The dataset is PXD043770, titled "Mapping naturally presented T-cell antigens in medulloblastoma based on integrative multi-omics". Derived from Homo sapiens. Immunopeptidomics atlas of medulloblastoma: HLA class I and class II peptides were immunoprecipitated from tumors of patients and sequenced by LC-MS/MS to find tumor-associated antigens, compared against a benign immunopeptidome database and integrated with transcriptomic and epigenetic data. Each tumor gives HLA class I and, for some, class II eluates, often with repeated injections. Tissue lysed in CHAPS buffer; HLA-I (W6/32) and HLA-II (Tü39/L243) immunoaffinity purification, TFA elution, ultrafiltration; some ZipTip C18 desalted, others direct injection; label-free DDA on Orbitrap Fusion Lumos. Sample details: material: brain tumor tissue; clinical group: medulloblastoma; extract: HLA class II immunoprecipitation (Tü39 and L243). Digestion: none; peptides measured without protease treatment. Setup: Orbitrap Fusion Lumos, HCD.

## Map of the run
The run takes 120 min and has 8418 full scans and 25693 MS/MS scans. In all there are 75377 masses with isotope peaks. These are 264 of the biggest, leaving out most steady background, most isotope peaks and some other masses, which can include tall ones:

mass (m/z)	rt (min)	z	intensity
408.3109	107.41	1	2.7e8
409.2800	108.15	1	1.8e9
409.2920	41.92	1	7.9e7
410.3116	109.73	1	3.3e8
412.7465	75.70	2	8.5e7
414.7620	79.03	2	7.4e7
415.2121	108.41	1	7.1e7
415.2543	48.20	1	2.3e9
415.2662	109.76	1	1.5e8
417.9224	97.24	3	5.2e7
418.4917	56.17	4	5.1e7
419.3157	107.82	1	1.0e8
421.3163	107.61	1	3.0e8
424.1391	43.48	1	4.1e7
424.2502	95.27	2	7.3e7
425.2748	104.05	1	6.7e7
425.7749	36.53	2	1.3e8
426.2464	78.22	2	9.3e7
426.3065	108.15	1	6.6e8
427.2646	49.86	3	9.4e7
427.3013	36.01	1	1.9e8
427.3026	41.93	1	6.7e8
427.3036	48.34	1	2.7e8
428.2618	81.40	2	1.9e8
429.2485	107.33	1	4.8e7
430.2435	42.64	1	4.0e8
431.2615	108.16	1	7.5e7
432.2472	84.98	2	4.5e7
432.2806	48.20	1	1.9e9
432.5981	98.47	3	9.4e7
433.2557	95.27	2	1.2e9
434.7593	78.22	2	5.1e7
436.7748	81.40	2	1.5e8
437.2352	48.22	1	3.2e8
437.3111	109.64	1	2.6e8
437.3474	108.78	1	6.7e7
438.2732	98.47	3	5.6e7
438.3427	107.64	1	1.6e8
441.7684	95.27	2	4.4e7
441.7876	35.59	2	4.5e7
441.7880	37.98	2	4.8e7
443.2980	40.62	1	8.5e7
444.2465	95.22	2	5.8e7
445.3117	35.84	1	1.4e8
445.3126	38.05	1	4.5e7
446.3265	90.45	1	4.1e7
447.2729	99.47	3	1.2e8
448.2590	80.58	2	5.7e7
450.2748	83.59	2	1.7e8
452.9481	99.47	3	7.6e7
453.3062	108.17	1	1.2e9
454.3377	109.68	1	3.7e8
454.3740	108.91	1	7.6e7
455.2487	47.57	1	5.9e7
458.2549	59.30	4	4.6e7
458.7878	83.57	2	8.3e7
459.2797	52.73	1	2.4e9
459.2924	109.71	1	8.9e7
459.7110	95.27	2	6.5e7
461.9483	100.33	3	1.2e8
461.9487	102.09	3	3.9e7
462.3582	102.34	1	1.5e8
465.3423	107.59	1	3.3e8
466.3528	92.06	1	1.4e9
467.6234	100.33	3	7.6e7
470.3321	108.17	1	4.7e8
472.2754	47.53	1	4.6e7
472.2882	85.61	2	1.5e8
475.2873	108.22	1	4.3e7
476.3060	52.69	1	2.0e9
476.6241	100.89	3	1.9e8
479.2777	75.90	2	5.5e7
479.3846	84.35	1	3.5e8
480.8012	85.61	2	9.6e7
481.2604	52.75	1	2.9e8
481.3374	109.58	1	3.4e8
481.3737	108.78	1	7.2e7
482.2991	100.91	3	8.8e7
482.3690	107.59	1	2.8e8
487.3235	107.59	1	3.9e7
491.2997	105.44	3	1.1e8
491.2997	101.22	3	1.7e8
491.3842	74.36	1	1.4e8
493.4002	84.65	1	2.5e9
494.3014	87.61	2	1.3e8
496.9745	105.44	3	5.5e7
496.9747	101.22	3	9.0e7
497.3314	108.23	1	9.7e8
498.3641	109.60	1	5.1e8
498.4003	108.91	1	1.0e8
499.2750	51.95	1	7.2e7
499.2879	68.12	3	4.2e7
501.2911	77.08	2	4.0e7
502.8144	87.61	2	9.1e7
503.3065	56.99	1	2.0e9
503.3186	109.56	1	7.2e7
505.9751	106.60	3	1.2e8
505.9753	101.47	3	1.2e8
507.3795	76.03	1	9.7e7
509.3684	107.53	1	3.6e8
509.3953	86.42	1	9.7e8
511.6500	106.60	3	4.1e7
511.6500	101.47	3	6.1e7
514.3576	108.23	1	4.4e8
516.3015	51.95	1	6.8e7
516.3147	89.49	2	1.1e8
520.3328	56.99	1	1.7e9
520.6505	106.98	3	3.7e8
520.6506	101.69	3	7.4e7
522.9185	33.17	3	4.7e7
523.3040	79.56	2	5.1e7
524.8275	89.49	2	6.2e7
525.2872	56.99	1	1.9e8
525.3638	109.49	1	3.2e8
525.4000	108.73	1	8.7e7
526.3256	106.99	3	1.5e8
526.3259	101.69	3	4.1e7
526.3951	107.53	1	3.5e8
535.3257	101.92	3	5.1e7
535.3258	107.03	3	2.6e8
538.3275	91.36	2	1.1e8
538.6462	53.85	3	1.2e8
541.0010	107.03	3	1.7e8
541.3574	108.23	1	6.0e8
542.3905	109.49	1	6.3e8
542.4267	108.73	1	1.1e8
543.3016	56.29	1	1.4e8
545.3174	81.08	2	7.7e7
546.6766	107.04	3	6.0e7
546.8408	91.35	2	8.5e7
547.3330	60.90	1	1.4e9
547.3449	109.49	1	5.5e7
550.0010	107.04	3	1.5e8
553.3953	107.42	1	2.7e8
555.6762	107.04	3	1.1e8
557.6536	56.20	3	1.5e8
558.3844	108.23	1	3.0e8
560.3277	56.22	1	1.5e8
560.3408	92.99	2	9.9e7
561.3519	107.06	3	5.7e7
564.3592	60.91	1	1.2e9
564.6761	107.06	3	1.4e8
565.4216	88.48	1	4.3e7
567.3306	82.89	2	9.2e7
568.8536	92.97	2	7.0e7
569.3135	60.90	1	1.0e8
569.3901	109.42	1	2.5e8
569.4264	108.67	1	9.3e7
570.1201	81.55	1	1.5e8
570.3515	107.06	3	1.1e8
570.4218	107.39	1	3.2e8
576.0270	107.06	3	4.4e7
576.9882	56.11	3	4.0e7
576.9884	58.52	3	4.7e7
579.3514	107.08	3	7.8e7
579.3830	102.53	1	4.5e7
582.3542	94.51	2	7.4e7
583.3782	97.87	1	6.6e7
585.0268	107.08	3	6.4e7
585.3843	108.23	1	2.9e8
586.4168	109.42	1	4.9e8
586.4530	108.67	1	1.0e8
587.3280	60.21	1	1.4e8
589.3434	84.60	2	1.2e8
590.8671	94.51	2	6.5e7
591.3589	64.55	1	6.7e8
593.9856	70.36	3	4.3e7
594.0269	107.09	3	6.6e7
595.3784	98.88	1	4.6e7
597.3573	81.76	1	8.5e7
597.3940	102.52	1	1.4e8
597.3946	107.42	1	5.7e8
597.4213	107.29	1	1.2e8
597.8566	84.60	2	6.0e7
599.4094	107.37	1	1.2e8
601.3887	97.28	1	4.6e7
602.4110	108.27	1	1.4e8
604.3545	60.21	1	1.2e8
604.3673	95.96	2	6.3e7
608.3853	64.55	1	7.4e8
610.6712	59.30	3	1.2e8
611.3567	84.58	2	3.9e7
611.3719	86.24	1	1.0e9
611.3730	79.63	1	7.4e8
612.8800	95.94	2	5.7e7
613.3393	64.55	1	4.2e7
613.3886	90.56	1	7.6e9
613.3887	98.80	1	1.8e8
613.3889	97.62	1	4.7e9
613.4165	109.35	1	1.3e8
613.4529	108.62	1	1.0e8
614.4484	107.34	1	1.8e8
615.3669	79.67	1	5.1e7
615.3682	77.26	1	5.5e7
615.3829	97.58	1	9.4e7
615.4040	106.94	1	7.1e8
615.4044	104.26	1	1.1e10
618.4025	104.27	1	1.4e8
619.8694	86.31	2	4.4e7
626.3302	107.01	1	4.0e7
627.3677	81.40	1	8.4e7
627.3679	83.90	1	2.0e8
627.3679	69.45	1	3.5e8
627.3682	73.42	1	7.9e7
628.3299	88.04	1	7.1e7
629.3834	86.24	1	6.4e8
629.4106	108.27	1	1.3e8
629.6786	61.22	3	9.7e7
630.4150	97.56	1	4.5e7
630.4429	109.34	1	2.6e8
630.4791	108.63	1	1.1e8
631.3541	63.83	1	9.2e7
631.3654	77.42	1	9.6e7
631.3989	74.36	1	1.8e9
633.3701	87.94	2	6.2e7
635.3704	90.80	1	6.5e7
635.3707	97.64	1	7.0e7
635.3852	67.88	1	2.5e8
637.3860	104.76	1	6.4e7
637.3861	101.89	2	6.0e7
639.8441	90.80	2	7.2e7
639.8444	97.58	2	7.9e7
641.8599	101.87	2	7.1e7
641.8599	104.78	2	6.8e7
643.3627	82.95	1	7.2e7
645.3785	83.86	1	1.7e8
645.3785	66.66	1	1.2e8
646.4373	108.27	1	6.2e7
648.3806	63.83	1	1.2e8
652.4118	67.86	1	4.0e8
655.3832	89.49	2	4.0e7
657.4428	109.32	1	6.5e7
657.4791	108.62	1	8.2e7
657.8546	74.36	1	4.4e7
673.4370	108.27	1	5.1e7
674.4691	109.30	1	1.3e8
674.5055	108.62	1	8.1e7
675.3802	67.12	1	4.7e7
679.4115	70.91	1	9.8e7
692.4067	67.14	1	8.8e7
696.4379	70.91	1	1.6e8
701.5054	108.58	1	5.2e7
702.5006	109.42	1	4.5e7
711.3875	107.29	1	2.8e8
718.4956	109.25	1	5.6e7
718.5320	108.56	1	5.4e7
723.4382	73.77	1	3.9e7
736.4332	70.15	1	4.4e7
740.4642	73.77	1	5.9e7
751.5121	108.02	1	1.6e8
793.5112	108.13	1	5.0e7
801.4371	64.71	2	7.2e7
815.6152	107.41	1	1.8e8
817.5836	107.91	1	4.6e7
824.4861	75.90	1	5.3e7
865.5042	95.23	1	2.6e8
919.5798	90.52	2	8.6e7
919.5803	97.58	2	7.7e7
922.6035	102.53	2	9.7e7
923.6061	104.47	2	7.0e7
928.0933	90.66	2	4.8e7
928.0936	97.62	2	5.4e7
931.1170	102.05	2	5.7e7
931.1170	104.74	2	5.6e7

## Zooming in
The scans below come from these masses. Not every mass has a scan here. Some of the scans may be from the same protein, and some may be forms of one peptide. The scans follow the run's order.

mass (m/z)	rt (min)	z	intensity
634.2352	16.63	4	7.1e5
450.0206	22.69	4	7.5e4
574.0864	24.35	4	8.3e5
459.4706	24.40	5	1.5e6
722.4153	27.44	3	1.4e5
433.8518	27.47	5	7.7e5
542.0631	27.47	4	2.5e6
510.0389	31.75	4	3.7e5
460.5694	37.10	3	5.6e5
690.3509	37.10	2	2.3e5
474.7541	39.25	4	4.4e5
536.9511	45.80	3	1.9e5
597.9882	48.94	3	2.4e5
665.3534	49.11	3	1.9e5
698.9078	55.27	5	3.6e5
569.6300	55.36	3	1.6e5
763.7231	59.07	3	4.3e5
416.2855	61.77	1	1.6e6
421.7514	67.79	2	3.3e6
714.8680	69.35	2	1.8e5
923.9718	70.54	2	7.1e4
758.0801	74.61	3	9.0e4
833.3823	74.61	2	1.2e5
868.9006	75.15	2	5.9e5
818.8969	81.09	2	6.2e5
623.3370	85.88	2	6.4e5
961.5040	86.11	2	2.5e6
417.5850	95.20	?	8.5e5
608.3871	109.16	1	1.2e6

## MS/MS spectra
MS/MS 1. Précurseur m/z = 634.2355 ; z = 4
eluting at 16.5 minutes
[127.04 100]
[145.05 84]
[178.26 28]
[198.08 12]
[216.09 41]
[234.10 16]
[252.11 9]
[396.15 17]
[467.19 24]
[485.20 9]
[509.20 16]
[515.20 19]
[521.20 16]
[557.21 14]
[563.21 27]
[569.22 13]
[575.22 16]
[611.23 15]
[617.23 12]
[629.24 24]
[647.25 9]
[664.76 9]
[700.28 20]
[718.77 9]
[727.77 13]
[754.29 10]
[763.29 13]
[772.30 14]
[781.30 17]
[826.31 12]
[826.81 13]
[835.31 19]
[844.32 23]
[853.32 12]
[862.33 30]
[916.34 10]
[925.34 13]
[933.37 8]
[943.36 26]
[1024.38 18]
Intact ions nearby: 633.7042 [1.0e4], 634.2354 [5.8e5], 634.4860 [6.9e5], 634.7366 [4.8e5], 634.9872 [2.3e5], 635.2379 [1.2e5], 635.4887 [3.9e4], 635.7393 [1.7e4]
Identified fragments: none made
Candidate peptides: unknown

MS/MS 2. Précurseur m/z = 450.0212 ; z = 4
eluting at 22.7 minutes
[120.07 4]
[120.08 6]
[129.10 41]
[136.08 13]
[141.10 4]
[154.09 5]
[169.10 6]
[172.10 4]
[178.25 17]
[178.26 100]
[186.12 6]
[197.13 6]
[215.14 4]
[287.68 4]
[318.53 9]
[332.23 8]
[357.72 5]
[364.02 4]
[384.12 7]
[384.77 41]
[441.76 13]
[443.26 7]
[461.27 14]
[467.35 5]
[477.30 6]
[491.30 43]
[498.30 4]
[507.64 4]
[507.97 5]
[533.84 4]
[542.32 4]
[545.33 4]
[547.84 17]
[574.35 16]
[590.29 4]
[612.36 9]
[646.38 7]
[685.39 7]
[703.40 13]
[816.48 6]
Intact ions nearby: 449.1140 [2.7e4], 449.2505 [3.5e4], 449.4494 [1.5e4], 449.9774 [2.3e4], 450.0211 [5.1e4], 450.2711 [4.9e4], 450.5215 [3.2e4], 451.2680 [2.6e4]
Identified fragments: 129.10 y1-H2O+, 287.68 y5++, 332.23 y3+, 357.72 b6++, 441.76 b8++, 443.26 y4-H2O+, 461.27 y4+, 491.30 b9++, 542.32 y10++, 547.84 b10++, 574.35 y5+, 612.36 b11++, 685.39 y6-H2O+, 703.40 y6+, 816.48 y7+
Candidate peptides: {"RATKKEPAVLELEGKK": "90%"}

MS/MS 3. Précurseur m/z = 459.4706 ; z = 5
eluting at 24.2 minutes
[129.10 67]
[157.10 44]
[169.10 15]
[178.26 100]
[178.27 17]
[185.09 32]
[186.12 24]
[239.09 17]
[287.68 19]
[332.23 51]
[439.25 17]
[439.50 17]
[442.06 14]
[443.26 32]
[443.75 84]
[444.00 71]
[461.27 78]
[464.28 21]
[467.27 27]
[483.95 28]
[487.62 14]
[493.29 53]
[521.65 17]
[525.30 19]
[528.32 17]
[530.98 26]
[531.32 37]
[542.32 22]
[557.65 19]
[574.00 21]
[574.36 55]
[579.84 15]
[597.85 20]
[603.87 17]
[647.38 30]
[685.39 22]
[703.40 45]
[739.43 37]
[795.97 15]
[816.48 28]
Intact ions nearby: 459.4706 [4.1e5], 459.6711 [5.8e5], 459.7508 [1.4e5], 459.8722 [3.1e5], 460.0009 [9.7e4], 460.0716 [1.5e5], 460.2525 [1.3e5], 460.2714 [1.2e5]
Relative to scan 2, this peptide measures about 496.26 Da heavier. Recurring here: scan 2's y3+, y4+, y5+, y5++, y6+, y7+ and y10++. Shifted by that mass, divided by the ion's charge: scan 2's b9++ to 739.43 (b14++ here), b10++ to 795.97 (b15++ here).
Identified fragments: 129.10 y1-H2O+, 157.10 a2+, 169.10 internal PA, 185.09 b2+, 186.12 internal GK, 287.68 y5++, 332.23 y3+, 442.06 y20^5, 443.26 y4-H2O+, 461.27 y4+, 493.29 b14+++, 530.98 b15+++, 531.32 b15+++ iso1, 542.32 y10++, 574.00 b16+++, 574.36 y5+, 685.39 y6-H2O+, 703.40 y6+, 739.43 b14++, 795.97 b15++, 816.48 y7+
Candidate peptides: {"SPSPKRATKKEPAVLELEGKK": "90%"}

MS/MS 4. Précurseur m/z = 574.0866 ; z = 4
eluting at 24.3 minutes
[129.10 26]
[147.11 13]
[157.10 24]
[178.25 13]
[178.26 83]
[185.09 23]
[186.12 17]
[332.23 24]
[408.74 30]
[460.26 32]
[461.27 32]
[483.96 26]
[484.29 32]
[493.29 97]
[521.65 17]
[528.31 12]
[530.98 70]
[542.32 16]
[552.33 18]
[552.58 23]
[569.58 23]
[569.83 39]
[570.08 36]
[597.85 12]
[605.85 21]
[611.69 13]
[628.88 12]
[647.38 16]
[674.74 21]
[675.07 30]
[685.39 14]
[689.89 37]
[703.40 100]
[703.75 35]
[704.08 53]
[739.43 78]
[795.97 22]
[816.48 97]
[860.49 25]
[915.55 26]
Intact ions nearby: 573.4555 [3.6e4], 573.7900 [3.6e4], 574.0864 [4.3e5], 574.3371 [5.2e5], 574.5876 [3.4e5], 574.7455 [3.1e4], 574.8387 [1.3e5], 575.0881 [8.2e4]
Same neutral mass as scan 3, at another charge and at about the same time. The peaks in common include scan 3's b14+++, b15++, b15+++, y3+, y4+, y6+, y7+ and y10++.
Identified fragments: 129.10 y1-H2O+, 147.11 y1+, 157.10 a2+, 185.09 b2+, 186.12 internal GK, 332.23 y3+, 408.74 y7++, 460.26 b13+++, 461.27 y4+, 493.29 b14+++, 530.98 b15+++, 542.32 y10++, 552.33 y20++++, 552.58 y20++++ iso1, 569.58 p-H2O++++, 569.83 p-NH3++++, 570.08 p-NH3++++ iso1, 605.85 b11++, 611.69 b17+++, 674.74 y18+++, 675.07 y18+++ iso1, 685.39 y6-H2O+, 689.89 b13++, 703.40 y6+, 703.75 y19+++, 704.08 y19+++ iso1, 739.43 b14++, 795.97 b15++, 816.48 y7+, 860.49 b16++, 915.55 y8+
Candidate peptides: {"SPSPKRATKKEPAVLELEGKK": "99%"}

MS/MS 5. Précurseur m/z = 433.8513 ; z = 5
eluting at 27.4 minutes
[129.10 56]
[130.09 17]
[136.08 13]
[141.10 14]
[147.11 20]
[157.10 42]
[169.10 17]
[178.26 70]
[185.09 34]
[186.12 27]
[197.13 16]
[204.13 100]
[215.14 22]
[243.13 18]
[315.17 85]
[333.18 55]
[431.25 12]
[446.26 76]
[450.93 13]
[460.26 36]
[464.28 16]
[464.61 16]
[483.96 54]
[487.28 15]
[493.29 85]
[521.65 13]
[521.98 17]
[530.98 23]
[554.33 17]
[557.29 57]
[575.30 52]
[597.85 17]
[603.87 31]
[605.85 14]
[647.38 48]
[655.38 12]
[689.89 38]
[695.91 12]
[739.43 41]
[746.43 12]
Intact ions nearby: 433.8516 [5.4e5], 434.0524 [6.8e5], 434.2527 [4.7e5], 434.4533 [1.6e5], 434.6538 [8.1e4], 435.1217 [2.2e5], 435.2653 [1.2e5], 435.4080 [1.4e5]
Compared with scan 3, this peptide measures about 128.10 Da lighter. The peaks in common include scan 3's b2+, b14++, b14+++ and b15+++. Moved by the same mass: that scan's y3+ to 204.13 (y2+ here), y4+ to 333.18 (y3+ here), y5+ to 446.26 (y4+ here), y6+ to 575.30 (y5+ here).
Identified fragments: 129.10 y1-H2O+, 130.09 y1-NH3+, 141.10 internal PA-CO, 147.11 y1+, 157.10 a2+, 169.10 internal PA, 185.09 b2+, 186.12 y2-H2O+, 204.13 y2+, 215.14 internal LE-CO, 243.13 internal LE, 315.17 y3-H2O+, 333.18 y3+, 446.26 y4+, 460.26 b13+++, 493.29 b14+++, 530.98 b15+++, 557.29 y5-H2O+, 575.30 y5+, 605.85 b11++, 689.89 b13++, 739.43 b14++
Candidate peptides: {"SPSPKRATKKEPAVLELEGK": "90%"}

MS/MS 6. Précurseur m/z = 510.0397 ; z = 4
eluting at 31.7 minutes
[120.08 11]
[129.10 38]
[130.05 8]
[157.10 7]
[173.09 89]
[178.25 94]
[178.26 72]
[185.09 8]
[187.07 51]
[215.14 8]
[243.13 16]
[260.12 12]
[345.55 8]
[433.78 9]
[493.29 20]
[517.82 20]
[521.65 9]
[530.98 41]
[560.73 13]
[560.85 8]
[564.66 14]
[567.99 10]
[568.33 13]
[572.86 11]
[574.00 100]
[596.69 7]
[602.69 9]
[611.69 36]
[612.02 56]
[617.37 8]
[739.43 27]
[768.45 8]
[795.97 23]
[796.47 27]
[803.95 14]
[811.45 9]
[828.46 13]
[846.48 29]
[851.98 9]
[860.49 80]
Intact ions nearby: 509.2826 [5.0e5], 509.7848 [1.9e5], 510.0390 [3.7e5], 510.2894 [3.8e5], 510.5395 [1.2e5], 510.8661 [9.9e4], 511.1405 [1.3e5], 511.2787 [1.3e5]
Relative to scan 5, this peptide measures about 128.09 Da lighter. Recurring here: that scan's b2+, b14++, b14+++ and b15+++.
Identified fragments: 157.10 a2+, 185.09 b2+, 187.07 y2-H2O+, 493.29 b14+++, 530.98 b15+++, 574.00 b16+++, 611.69 b17+++, 612.02 b17+++ iso1, 739.43 b14++, 795.97 b15++, 796.47 b15++ iso1, 851.98 b16-NH3++, 860.49 b16++
Candidate peptides: {"SPSPKRATKKEPAVLELEG": "90%"}

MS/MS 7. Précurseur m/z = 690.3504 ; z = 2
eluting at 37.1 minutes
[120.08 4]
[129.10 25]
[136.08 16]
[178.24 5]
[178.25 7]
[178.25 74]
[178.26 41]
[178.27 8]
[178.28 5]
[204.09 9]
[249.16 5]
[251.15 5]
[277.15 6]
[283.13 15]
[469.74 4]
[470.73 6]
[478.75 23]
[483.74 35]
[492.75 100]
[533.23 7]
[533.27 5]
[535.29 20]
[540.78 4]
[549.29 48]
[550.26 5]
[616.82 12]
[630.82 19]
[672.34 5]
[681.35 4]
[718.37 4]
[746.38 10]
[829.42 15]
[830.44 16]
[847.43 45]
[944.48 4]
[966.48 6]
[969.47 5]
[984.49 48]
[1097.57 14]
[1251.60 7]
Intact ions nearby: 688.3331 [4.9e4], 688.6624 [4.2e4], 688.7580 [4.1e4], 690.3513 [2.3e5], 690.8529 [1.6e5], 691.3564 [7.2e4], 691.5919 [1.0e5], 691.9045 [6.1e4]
Identified fragments: 136.08 Y immonium, 249.16 internal IY-CO, 251.15 internal HI, 277.15 internal IY, 283.13 y2+, 483.74 b9-H2O++, 492.75 b9++, 533.23 b5-NH3+, 533.27 y4+, 540.78 b10-NH3++, 549.29 b10++, 550.26 b5+, 630.82 b11++, 681.35 p-H2O++, 746.38 b7+, 829.42 b8-H2O+, 830.44 y7+, 847.43 b8+, 944.48 y8+, 966.48 b9-H2O+, 984.49 b9+, 1097.57 b10+, 1251.60 y11+
Candidate peptides: {"KGSYNPVTHIYT": "99%"}

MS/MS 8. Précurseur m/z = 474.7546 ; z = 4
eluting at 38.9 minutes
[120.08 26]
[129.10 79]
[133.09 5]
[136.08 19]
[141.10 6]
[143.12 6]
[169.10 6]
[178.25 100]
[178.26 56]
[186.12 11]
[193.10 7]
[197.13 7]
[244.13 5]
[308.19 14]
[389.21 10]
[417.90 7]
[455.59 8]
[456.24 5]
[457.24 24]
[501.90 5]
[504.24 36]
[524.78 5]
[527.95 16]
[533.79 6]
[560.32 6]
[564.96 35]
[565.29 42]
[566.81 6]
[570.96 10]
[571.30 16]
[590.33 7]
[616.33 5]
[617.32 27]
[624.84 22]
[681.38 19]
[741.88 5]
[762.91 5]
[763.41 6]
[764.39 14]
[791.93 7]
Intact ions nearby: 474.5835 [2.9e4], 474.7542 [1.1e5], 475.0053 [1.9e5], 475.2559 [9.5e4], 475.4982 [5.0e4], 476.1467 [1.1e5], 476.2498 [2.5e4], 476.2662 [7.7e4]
Identified fragments: 120.08 F immonium, 136.08 Y immonium, 169.10 b2-NH3+, 186.12 b2+, 389.21 y3+, 504.24 y4+, 527.95 y13+++, 560.32 y9++, 566.81 b10++, 570.96 y14+++, 571.30 y14+++ iso1, 616.33 y10-NH3++, 617.32 y5+, 624.84 y10++, 681.38 y11++, 762.91 y12++, 763.41 y12++ iso1, 764.39 y6+
Candidate peptides: {"GKEGYIERKAFLDRVD": "99%"}

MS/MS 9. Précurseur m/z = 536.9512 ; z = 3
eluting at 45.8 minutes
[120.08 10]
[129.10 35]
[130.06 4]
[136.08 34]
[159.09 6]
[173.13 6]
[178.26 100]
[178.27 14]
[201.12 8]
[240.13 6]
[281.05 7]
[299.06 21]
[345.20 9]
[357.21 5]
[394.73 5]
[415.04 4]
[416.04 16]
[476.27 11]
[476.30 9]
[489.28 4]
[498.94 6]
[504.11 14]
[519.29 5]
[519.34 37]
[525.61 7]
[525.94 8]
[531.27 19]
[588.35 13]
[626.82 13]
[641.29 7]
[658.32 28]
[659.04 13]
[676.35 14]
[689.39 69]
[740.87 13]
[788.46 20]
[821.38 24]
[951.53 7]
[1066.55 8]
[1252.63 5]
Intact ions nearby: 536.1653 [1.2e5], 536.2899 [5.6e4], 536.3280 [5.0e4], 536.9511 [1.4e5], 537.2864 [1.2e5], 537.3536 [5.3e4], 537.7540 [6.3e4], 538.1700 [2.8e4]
Identified fragments: 136.08 Y immonium, 159.09 W immonium, 173.13 internal VT-CO, 201.12 internal VT, 240.13 b2-H2O+, 345.20 y6++, 357.21 b3+, 394.73 y7++, 476.27 y8++, 489.28 y4+, 531.27 p-NH3+++, 588.35 y5+, 626.82 y10++, 641.29 b5-NH3+, 658.32 b5+, 676.35 y11++, 689.39 y6+, 740.87 y12++, 788.46 y7+, 821.38 b6+, 951.53 y8+, 1066.55 y9+, 1252.63 y10+
Candidate peptides: {"KEVWDYVTVRKDA": "99%"}

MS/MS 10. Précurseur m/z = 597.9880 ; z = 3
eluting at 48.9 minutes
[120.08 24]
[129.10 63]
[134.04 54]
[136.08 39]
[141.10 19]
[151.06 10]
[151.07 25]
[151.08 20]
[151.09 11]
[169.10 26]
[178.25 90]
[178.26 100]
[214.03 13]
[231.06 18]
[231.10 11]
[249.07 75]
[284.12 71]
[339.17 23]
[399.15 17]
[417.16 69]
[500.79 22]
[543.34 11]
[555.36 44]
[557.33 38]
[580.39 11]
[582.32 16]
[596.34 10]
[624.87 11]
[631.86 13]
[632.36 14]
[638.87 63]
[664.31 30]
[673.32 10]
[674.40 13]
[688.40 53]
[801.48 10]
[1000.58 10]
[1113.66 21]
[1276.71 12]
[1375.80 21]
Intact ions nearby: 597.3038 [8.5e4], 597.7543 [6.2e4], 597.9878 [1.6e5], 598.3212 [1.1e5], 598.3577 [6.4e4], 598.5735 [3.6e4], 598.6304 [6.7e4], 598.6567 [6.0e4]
Identified fragments: 129.10 b2++, 134.04 y1+, 136.08 Y immonium, 141.10 internal PA-CO, 169.10 internal PA, 231.06 y2-H2O+, 249.07 y2+, 284.12 internal PAD, 399.15 y4-H2O+, 417.16 y4+, 500.79 b10++, 557.33 b11++, 638.87 b12++, 688.40 b13++, 801.48 b8+, 1000.58 b10+, 1113.66 b11+, 1276.71 b12+, 1375.80 b13+
Candidate peptides: {"KKGSITSVQAIYVPADD": "99%"}

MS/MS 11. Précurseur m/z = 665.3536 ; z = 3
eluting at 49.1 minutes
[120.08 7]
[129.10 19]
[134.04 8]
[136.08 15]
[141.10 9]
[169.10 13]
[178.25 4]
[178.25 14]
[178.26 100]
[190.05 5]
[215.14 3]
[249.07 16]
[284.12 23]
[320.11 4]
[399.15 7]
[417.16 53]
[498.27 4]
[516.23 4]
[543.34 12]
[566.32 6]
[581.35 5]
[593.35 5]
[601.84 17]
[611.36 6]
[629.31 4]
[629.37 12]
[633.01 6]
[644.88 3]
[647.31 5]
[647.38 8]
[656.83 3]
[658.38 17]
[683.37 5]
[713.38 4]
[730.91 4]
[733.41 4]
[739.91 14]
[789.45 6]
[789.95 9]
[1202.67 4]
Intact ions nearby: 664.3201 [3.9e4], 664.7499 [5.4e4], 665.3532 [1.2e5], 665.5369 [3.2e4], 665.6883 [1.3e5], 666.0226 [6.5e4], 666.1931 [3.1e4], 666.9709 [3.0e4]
Compared with scan 10, the neutral mass is about 202.10 Da heavier. Recurring here: that scan's y1+, y2+ and y4+. Shifted by that mass, divided by the ion's charge: that scan's b10+ to 1202.67 (b12+ here), b10++ to 601.84 (b12++ here), b11++ to 658.38 (b13++ here), b12++ to 739.91 (b14++ here), b13++ to 789.45 (b15++ here).
Identified fragments: 134.04 y1+, 136.08 Y immonium, 249.07 y2+, 284.12 internal PAD, 320.11 y3+, 399.15 y4-H2O+, 417.16 y4+, 516.23 y5+, 566.32 b11++, 601.84 b12++, 658.38 b13++, 730.91 b14-H2O++, 739.91 b14++, 789.45 b15++, 789.95 b15++ iso1, 1202.67 b12+
Candidate peptides: {"TTKKGSITSVQAIYVPADD": "90%"}

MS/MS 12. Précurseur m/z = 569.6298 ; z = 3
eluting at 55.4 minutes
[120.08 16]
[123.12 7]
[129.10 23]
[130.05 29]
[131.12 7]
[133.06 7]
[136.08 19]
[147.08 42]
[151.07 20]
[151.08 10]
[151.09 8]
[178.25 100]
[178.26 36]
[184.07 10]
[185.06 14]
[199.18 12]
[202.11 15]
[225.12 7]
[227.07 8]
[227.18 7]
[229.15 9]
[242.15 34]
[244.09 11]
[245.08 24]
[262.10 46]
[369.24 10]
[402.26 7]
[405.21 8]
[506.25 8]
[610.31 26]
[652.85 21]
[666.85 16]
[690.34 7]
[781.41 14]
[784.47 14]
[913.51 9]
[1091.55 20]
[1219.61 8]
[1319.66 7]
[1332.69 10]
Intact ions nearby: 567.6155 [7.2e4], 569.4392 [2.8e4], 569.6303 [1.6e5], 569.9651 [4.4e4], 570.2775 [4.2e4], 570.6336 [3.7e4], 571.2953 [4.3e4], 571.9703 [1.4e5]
Identified fragments: 120.08 F immonium, 130.05 y1-NH3+, 136.08 Y immonium, 147.08 y1+, 199.18 internal LI-CO, 225.12 b2-NH3+, 227.18 internal LI, 242.15 b2+, 244.09 y2-H2O+, 245.08 y2-NH3+, 262.10 y2+, 405.21 b3+, 610.31 b10++, 666.85 b11++, 1219.61 b10+, 1332.69 b11+
Candidate peptides: {"IQYFHKTVSDLIDQ": "99%"}

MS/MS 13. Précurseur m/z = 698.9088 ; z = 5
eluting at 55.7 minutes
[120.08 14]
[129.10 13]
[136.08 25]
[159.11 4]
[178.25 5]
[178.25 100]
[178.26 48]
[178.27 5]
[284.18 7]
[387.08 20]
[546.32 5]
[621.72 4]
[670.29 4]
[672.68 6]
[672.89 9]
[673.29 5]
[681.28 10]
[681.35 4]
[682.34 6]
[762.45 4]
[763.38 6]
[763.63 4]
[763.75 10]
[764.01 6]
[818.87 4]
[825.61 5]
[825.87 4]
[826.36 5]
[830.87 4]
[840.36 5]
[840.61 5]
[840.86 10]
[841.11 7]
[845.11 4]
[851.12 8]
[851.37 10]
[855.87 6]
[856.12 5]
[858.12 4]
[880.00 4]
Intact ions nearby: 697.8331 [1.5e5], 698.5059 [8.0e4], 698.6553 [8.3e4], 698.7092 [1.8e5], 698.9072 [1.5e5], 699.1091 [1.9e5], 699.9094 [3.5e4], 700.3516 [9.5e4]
Identified fragments: none made
Candidate peptides: unassigned

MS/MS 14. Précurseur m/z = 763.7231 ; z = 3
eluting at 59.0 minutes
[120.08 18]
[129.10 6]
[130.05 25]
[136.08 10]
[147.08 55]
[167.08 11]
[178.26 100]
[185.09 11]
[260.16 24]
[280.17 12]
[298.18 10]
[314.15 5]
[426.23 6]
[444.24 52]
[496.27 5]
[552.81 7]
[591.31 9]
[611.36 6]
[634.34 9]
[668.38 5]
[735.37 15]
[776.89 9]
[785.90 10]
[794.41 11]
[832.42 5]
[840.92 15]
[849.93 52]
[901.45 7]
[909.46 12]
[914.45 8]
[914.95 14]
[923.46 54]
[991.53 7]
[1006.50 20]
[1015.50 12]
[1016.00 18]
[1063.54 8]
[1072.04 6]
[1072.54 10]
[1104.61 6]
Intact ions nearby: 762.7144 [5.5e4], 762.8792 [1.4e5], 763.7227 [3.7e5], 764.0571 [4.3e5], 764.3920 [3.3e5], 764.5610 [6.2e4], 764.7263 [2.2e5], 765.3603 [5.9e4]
Identified fragments: 120.08 F immonium, 130.05 y1-NH3+, 136.08 Y immonium, 147.08 y1+, 167.08 internal PS-H2O, 185.09 internal PS, 260.16 y2+, 280.17 internal PSL-H2O, 298.18 internal PSL, 426.23 y4-H2O+, 444.24 y4+, 496.27 b9++, 552.81 b10++, 591.31 y5+, 611.36 b5+, 634.34 b11++, 668.38 b6+, 735.37 b13++, 776.89 b14-H2O++, 785.90 b14++, 840.92 b15-H2O++, 849.93 b15++, 914.45 b16-H2O++, 914.95 b16-NH3++, 923.46 b16++, 991.53 b9+, 1006.50 b18-H2O++, 1015.50 b18++, 1016.00 b18++ iso1, 1063.54 b19-NH3++, 1072.04 b19++, 1072.54 b19++ iso1, 1104.61 b10+
Candidate peptides: {"RKTPQGPPEIYSDTQFPSLQ": "99%"}

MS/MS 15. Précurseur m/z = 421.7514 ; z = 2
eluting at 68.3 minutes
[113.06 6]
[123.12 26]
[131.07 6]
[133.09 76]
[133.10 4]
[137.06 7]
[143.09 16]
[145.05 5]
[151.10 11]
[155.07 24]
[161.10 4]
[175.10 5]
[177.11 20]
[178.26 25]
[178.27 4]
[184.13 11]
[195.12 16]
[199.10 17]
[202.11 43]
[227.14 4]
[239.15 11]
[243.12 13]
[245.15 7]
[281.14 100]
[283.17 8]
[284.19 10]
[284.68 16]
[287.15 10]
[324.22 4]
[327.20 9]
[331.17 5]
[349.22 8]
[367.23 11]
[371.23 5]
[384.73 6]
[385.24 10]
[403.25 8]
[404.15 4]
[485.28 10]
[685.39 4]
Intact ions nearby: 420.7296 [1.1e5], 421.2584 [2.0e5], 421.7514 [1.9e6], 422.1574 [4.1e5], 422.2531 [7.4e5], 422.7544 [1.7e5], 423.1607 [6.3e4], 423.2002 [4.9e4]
Identified fragments: none made
Candidate peptides: none found

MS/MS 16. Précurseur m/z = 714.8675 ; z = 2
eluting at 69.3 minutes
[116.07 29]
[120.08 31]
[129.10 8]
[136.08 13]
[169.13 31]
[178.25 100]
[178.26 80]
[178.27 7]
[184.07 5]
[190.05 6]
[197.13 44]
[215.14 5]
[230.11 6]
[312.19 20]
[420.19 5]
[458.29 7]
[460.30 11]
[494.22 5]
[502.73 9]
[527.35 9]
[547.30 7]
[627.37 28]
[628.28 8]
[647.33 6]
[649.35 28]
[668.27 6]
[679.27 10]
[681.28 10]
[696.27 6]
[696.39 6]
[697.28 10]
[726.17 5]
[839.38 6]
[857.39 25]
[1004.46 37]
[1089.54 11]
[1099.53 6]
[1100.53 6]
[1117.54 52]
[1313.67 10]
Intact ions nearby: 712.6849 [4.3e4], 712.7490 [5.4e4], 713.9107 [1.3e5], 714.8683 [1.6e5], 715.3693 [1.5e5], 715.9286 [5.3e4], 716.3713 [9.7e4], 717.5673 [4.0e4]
Identified fragments: 116.07 y1+, 120.08 F immonium, 197.13 y2-H2O+, 215.14 y2+, 312.19 y3+, 420.19 b9-H2O++, 502.73 b10++, 628.28 b7+, 839.38 b9-H2O+, 857.39 b9+, 1004.46 b10+, 1089.54 a11+, 1099.53 b11-H2O+, 1100.53 b11-H2O+ iso1, 1117.54 b11+, 1313.67 b13+
Candidate peptides: {"GHAFGSATQFLPVP": "90%"}

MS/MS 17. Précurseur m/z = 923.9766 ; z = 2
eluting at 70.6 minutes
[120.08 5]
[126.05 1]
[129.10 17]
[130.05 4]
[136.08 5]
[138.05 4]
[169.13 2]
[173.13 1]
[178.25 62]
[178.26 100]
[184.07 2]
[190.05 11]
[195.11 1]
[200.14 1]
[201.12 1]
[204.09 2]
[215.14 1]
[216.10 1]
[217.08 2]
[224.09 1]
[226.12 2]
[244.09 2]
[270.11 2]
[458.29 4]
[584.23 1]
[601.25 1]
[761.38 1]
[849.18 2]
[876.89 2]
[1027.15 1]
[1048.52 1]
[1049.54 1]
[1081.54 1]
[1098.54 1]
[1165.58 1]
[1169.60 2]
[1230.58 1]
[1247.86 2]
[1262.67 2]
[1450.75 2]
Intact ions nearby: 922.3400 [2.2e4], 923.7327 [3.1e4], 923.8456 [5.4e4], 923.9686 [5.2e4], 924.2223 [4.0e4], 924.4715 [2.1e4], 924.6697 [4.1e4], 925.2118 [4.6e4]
Identified fragments: none made
Candidate peptides: no reliable match

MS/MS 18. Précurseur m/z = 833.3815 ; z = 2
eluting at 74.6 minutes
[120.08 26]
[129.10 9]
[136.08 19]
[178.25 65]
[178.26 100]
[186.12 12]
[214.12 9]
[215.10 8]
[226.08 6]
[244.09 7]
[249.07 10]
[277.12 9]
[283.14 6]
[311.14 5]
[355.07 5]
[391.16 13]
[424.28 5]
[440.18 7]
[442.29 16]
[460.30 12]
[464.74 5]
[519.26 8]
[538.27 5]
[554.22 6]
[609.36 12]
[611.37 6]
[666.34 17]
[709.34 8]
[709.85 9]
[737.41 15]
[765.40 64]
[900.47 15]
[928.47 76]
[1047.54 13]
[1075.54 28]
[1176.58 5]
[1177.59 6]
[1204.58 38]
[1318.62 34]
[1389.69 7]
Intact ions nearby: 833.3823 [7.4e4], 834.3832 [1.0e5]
Identified fragments: 120.08 F immonium, 136.08 Y immonium, 186.12 internal NV-CO, 214.12 internal NV, 215.10 internal VD, 226.08 internal EN-H2O, 244.09 internal EN, 249.07 y2+, 277.12 internal FE, 283.14 internal YF-CO, 311.14 internal YF, 391.16 internal FEN, 440.18 internal YFE, 464.74 b8++, 519.26 b5+, 538.27 b9++, 554.22 internal YFEN, 666.34 b6+, 709.34 b12++, 709.85 b12++ iso1, 737.41 a7+, 765.40 b7+, 900.47 a8+, 928.47 b8+, 1047.54 a9+, 1075.54 b9+, 1176.58 a10+, 1177.59 a10+ iso1, 1204.58 b10+, 1318.62 b11+
Candidate peptides: {"SRGFAFVYFENVDD": "99%"}

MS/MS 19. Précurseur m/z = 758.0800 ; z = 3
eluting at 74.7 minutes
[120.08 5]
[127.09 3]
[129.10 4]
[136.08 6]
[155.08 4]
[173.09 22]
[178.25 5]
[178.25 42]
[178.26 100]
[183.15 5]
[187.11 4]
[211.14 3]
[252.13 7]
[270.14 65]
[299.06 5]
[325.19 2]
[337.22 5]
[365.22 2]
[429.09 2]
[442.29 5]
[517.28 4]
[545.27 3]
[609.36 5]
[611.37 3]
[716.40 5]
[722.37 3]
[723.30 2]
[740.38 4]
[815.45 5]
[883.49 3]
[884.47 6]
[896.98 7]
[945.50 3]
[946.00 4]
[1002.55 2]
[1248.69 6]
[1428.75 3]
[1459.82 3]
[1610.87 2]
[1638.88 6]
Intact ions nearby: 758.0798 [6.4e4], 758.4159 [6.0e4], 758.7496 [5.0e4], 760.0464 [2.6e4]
Identified fragments: 120.08 F immonium, 127.09 a2+, 136.08 Y immonium, 155.08 b2+, 173.09 y2+, 252.13 b3+, 270.14 y3+, 325.19 internal PIN, 337.22 a4+, 365.22 b4+, 545.27 internal PINGY, 815.45 b15++, 896.98 b16++, 945.50 b17++, 946.00 b17++ iso1, 1248.69 b11+
Candidate peptides: {"GPPIPQNQRFIPINGYPIPPG": "90%"}

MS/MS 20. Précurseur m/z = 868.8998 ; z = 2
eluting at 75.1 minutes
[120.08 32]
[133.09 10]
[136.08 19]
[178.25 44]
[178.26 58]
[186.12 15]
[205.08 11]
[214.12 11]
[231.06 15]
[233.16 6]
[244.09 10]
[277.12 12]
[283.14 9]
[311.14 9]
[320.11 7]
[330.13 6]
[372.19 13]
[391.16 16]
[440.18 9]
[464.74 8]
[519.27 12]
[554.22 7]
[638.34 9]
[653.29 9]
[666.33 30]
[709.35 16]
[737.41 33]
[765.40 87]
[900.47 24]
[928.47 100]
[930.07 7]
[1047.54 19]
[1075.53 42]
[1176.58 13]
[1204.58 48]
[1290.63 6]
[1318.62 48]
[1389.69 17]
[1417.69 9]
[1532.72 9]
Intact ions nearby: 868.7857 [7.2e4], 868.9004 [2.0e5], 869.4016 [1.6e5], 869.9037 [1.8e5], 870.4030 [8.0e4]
Compared with scan 18, this peptide measures about 71.04 Da heavier. Shared peaks include scan 18's b6+, b7+, b8+, b8++, b9+, b10+, b11+ and b12++. Shifted by that mass: scan 18's y2+ to 320.11 (y3+ here).
Identified fragments: 120.08 F immonium, 136.08 Y immonium, 186.12 internal NV-CO, 205.08 y2+, 214.12 internal NV, 231.06 internal DD, 244.09 internal EN, 277.12 internal FE, 283.14 internal YF-CO, 311.14 internal YF, 320.11 y3+, 330.13 internal VDD, 391.16 internal FEN, 440.18 internal YFE, 464.74 b8++, 519.27 b5+, 554.22 internal YFEN, 638.34 a6+, 666.33 b6+, 709.35 b12++, 737.41 a7+, 765.40 b7+, 900.47 a8+, 928.47 b8+, 1047.54 a9+, 1075.53 b9+, 1176.58 a10+, 1204.58 b10+, 1290.63 a11+, 1318.62 b11+, 1389.69 a12+, 1417.69 b12+, 1532.72 b13+
Candidate peptides: {"SRGFAFVYFENVDDA": "99%"}

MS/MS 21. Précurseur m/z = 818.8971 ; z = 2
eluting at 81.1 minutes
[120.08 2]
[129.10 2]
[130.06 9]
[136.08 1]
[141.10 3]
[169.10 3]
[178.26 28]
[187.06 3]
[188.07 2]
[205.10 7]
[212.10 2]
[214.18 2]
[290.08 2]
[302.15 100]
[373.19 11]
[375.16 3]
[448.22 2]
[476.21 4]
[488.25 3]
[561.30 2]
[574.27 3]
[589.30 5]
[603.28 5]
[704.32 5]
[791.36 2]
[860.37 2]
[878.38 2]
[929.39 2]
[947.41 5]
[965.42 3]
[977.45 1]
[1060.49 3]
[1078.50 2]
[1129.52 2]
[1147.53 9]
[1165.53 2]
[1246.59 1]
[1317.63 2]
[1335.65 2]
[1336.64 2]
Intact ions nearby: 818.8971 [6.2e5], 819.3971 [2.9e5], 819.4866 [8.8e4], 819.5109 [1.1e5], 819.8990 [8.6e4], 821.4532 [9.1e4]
Identified fragments: 136.08 Y immonium, 141.10 internal AP-CO, 169.10 internal AP, 205.10 y1+, 212.10 internal PN, 302.15 y2+, 373.19 y3+, 375.16 internal PNY, 448.22 a4+, 476.21 b4+, 488.25 internal PNYI, 561.30 a5+, 589.30 b5+, 603.28 internal PNYID, 704.32 b6+, 791.36 b7+, 878.38 b8+, 947.41 b9-H2O+, 965.42 b9+, 1060.49 b10-H2O+, 1078.50 b10+, 1147.53 b11-H2O+, 1165.53 b11+, 1246.59 b12-H2O+, 1317.63 b13-H2O+, 1335.65 b13+, 1336.64 b13+ iso1
Candidate peptides: {"TPNYIDSSSLSVAPW": "99%"}

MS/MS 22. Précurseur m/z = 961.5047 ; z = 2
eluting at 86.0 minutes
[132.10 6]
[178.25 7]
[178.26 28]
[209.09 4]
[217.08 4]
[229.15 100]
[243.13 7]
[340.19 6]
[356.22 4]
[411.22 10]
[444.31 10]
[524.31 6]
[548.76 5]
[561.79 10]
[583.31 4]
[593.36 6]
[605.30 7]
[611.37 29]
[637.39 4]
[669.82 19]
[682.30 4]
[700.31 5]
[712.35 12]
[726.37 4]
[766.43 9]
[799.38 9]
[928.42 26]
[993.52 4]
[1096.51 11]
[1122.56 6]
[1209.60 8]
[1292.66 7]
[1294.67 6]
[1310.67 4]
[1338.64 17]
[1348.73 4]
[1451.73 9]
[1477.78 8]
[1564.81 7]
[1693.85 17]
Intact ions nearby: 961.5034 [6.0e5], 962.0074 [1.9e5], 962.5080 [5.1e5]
Identified fragments: 132.10 y1+, 217.08 b2+, 229.15 y2+, 243.13 internal LE, 340.19 y3-H2O+, 356.22 internal LEL, 411.22 internal EPAL, 524.31 internal PALEL, 548.76 b10++, 583.31 internal PEKEV, 605.30 b11++, 637.39 internal PALELL, 669.82 b12++, 682.30 b6-H2O+, 700.31 b6+, 712.35 internal PEKEVE, 726.37 b13++, 799.38 b7+, 928.42 b8+, 1096.51 b10+, 1209.60 b11+, 1338.64 b12+, 1451.73 b13+, 1564.81 b14+, 1693.85 b15+
Candidate peptides: {"TDPEKEVEPALELLEPI": "99%"}

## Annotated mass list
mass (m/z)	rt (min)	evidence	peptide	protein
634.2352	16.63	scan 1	not assigned	-
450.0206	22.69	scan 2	RATKKEPAVLELEGKK	CAP1
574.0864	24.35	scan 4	SPSPKRATKKEPAVLELEGKK	CAP1
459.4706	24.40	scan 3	SPSPKRATKKEPAVLELEGKK	CAP1
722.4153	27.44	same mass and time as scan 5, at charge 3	SPSPKRATKKEPAVLELEGK	CAP1
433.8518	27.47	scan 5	SPSPKRATKKEPAVLELEGK	CAP1
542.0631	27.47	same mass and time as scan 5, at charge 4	SPSPKRATKKEPAVLELEGK	CAP1
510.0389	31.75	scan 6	SPSPKRATKKEPAVLELEG	CAP1
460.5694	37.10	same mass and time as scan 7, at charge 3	KGSYNPVTHIYT	HEXA
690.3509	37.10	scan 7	KGSYNPVTHIYT	HEXA
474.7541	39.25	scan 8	GKEGYIERKAFLDRVD	CFDP1
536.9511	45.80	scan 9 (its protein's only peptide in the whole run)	KEVWDYVTVRKDA	SCPEP1 (rests on one peptide)
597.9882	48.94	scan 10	KKGSITSVQAIYVPADD	ATP5F1B
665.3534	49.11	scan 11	TTKKGSITSVQAIYVPADD	ATP5F1B
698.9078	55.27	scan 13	not assigned	-
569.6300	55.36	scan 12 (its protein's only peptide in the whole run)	IQYFHKTVSDLIDQ	EIF3L (rests on one peptide)
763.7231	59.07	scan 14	RKTPQGPPEIYSDTQFPSLQ	CDV3
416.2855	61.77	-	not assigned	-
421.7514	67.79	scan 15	not assigned	-
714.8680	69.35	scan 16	GHAFGSATQFLPVP	PRKDC
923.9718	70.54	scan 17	not assigned	-
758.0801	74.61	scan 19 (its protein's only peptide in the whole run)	GPPIPQNQRFIPINGYPIPPG	ROR1 (rests on one peptide)
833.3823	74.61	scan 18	SRGFAFVYFENVDD	TRA2B
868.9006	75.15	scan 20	SRGFAFVYFENVDDA	TRA2B
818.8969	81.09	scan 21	TPNYIDSSSLSVAPW	GFRA1
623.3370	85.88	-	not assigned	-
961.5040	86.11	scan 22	TDPEKEVEPALELLEPI	GDI1
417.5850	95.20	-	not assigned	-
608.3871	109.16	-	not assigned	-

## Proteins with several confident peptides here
- Scans 2, 3, 4, 5 and 6: 4 peptides of Adenylyl cyclase-associated protein 1 (CAP1, Q01518). These scans cover residues 308-328 of its 475 residues.
- Scans 10 and 11: 2 peptides of ATP synthase F(1) complex subunit beta, mitochondrial (ATP5F1B, P06576). These scans cover residues 348-366 of its 529 residues.
- Scans 18 and 20: 2 peptides of Transformer-2 protein homolog beta (TRA2B, P62995). These scans cover residues 158-172 of its 288 residues.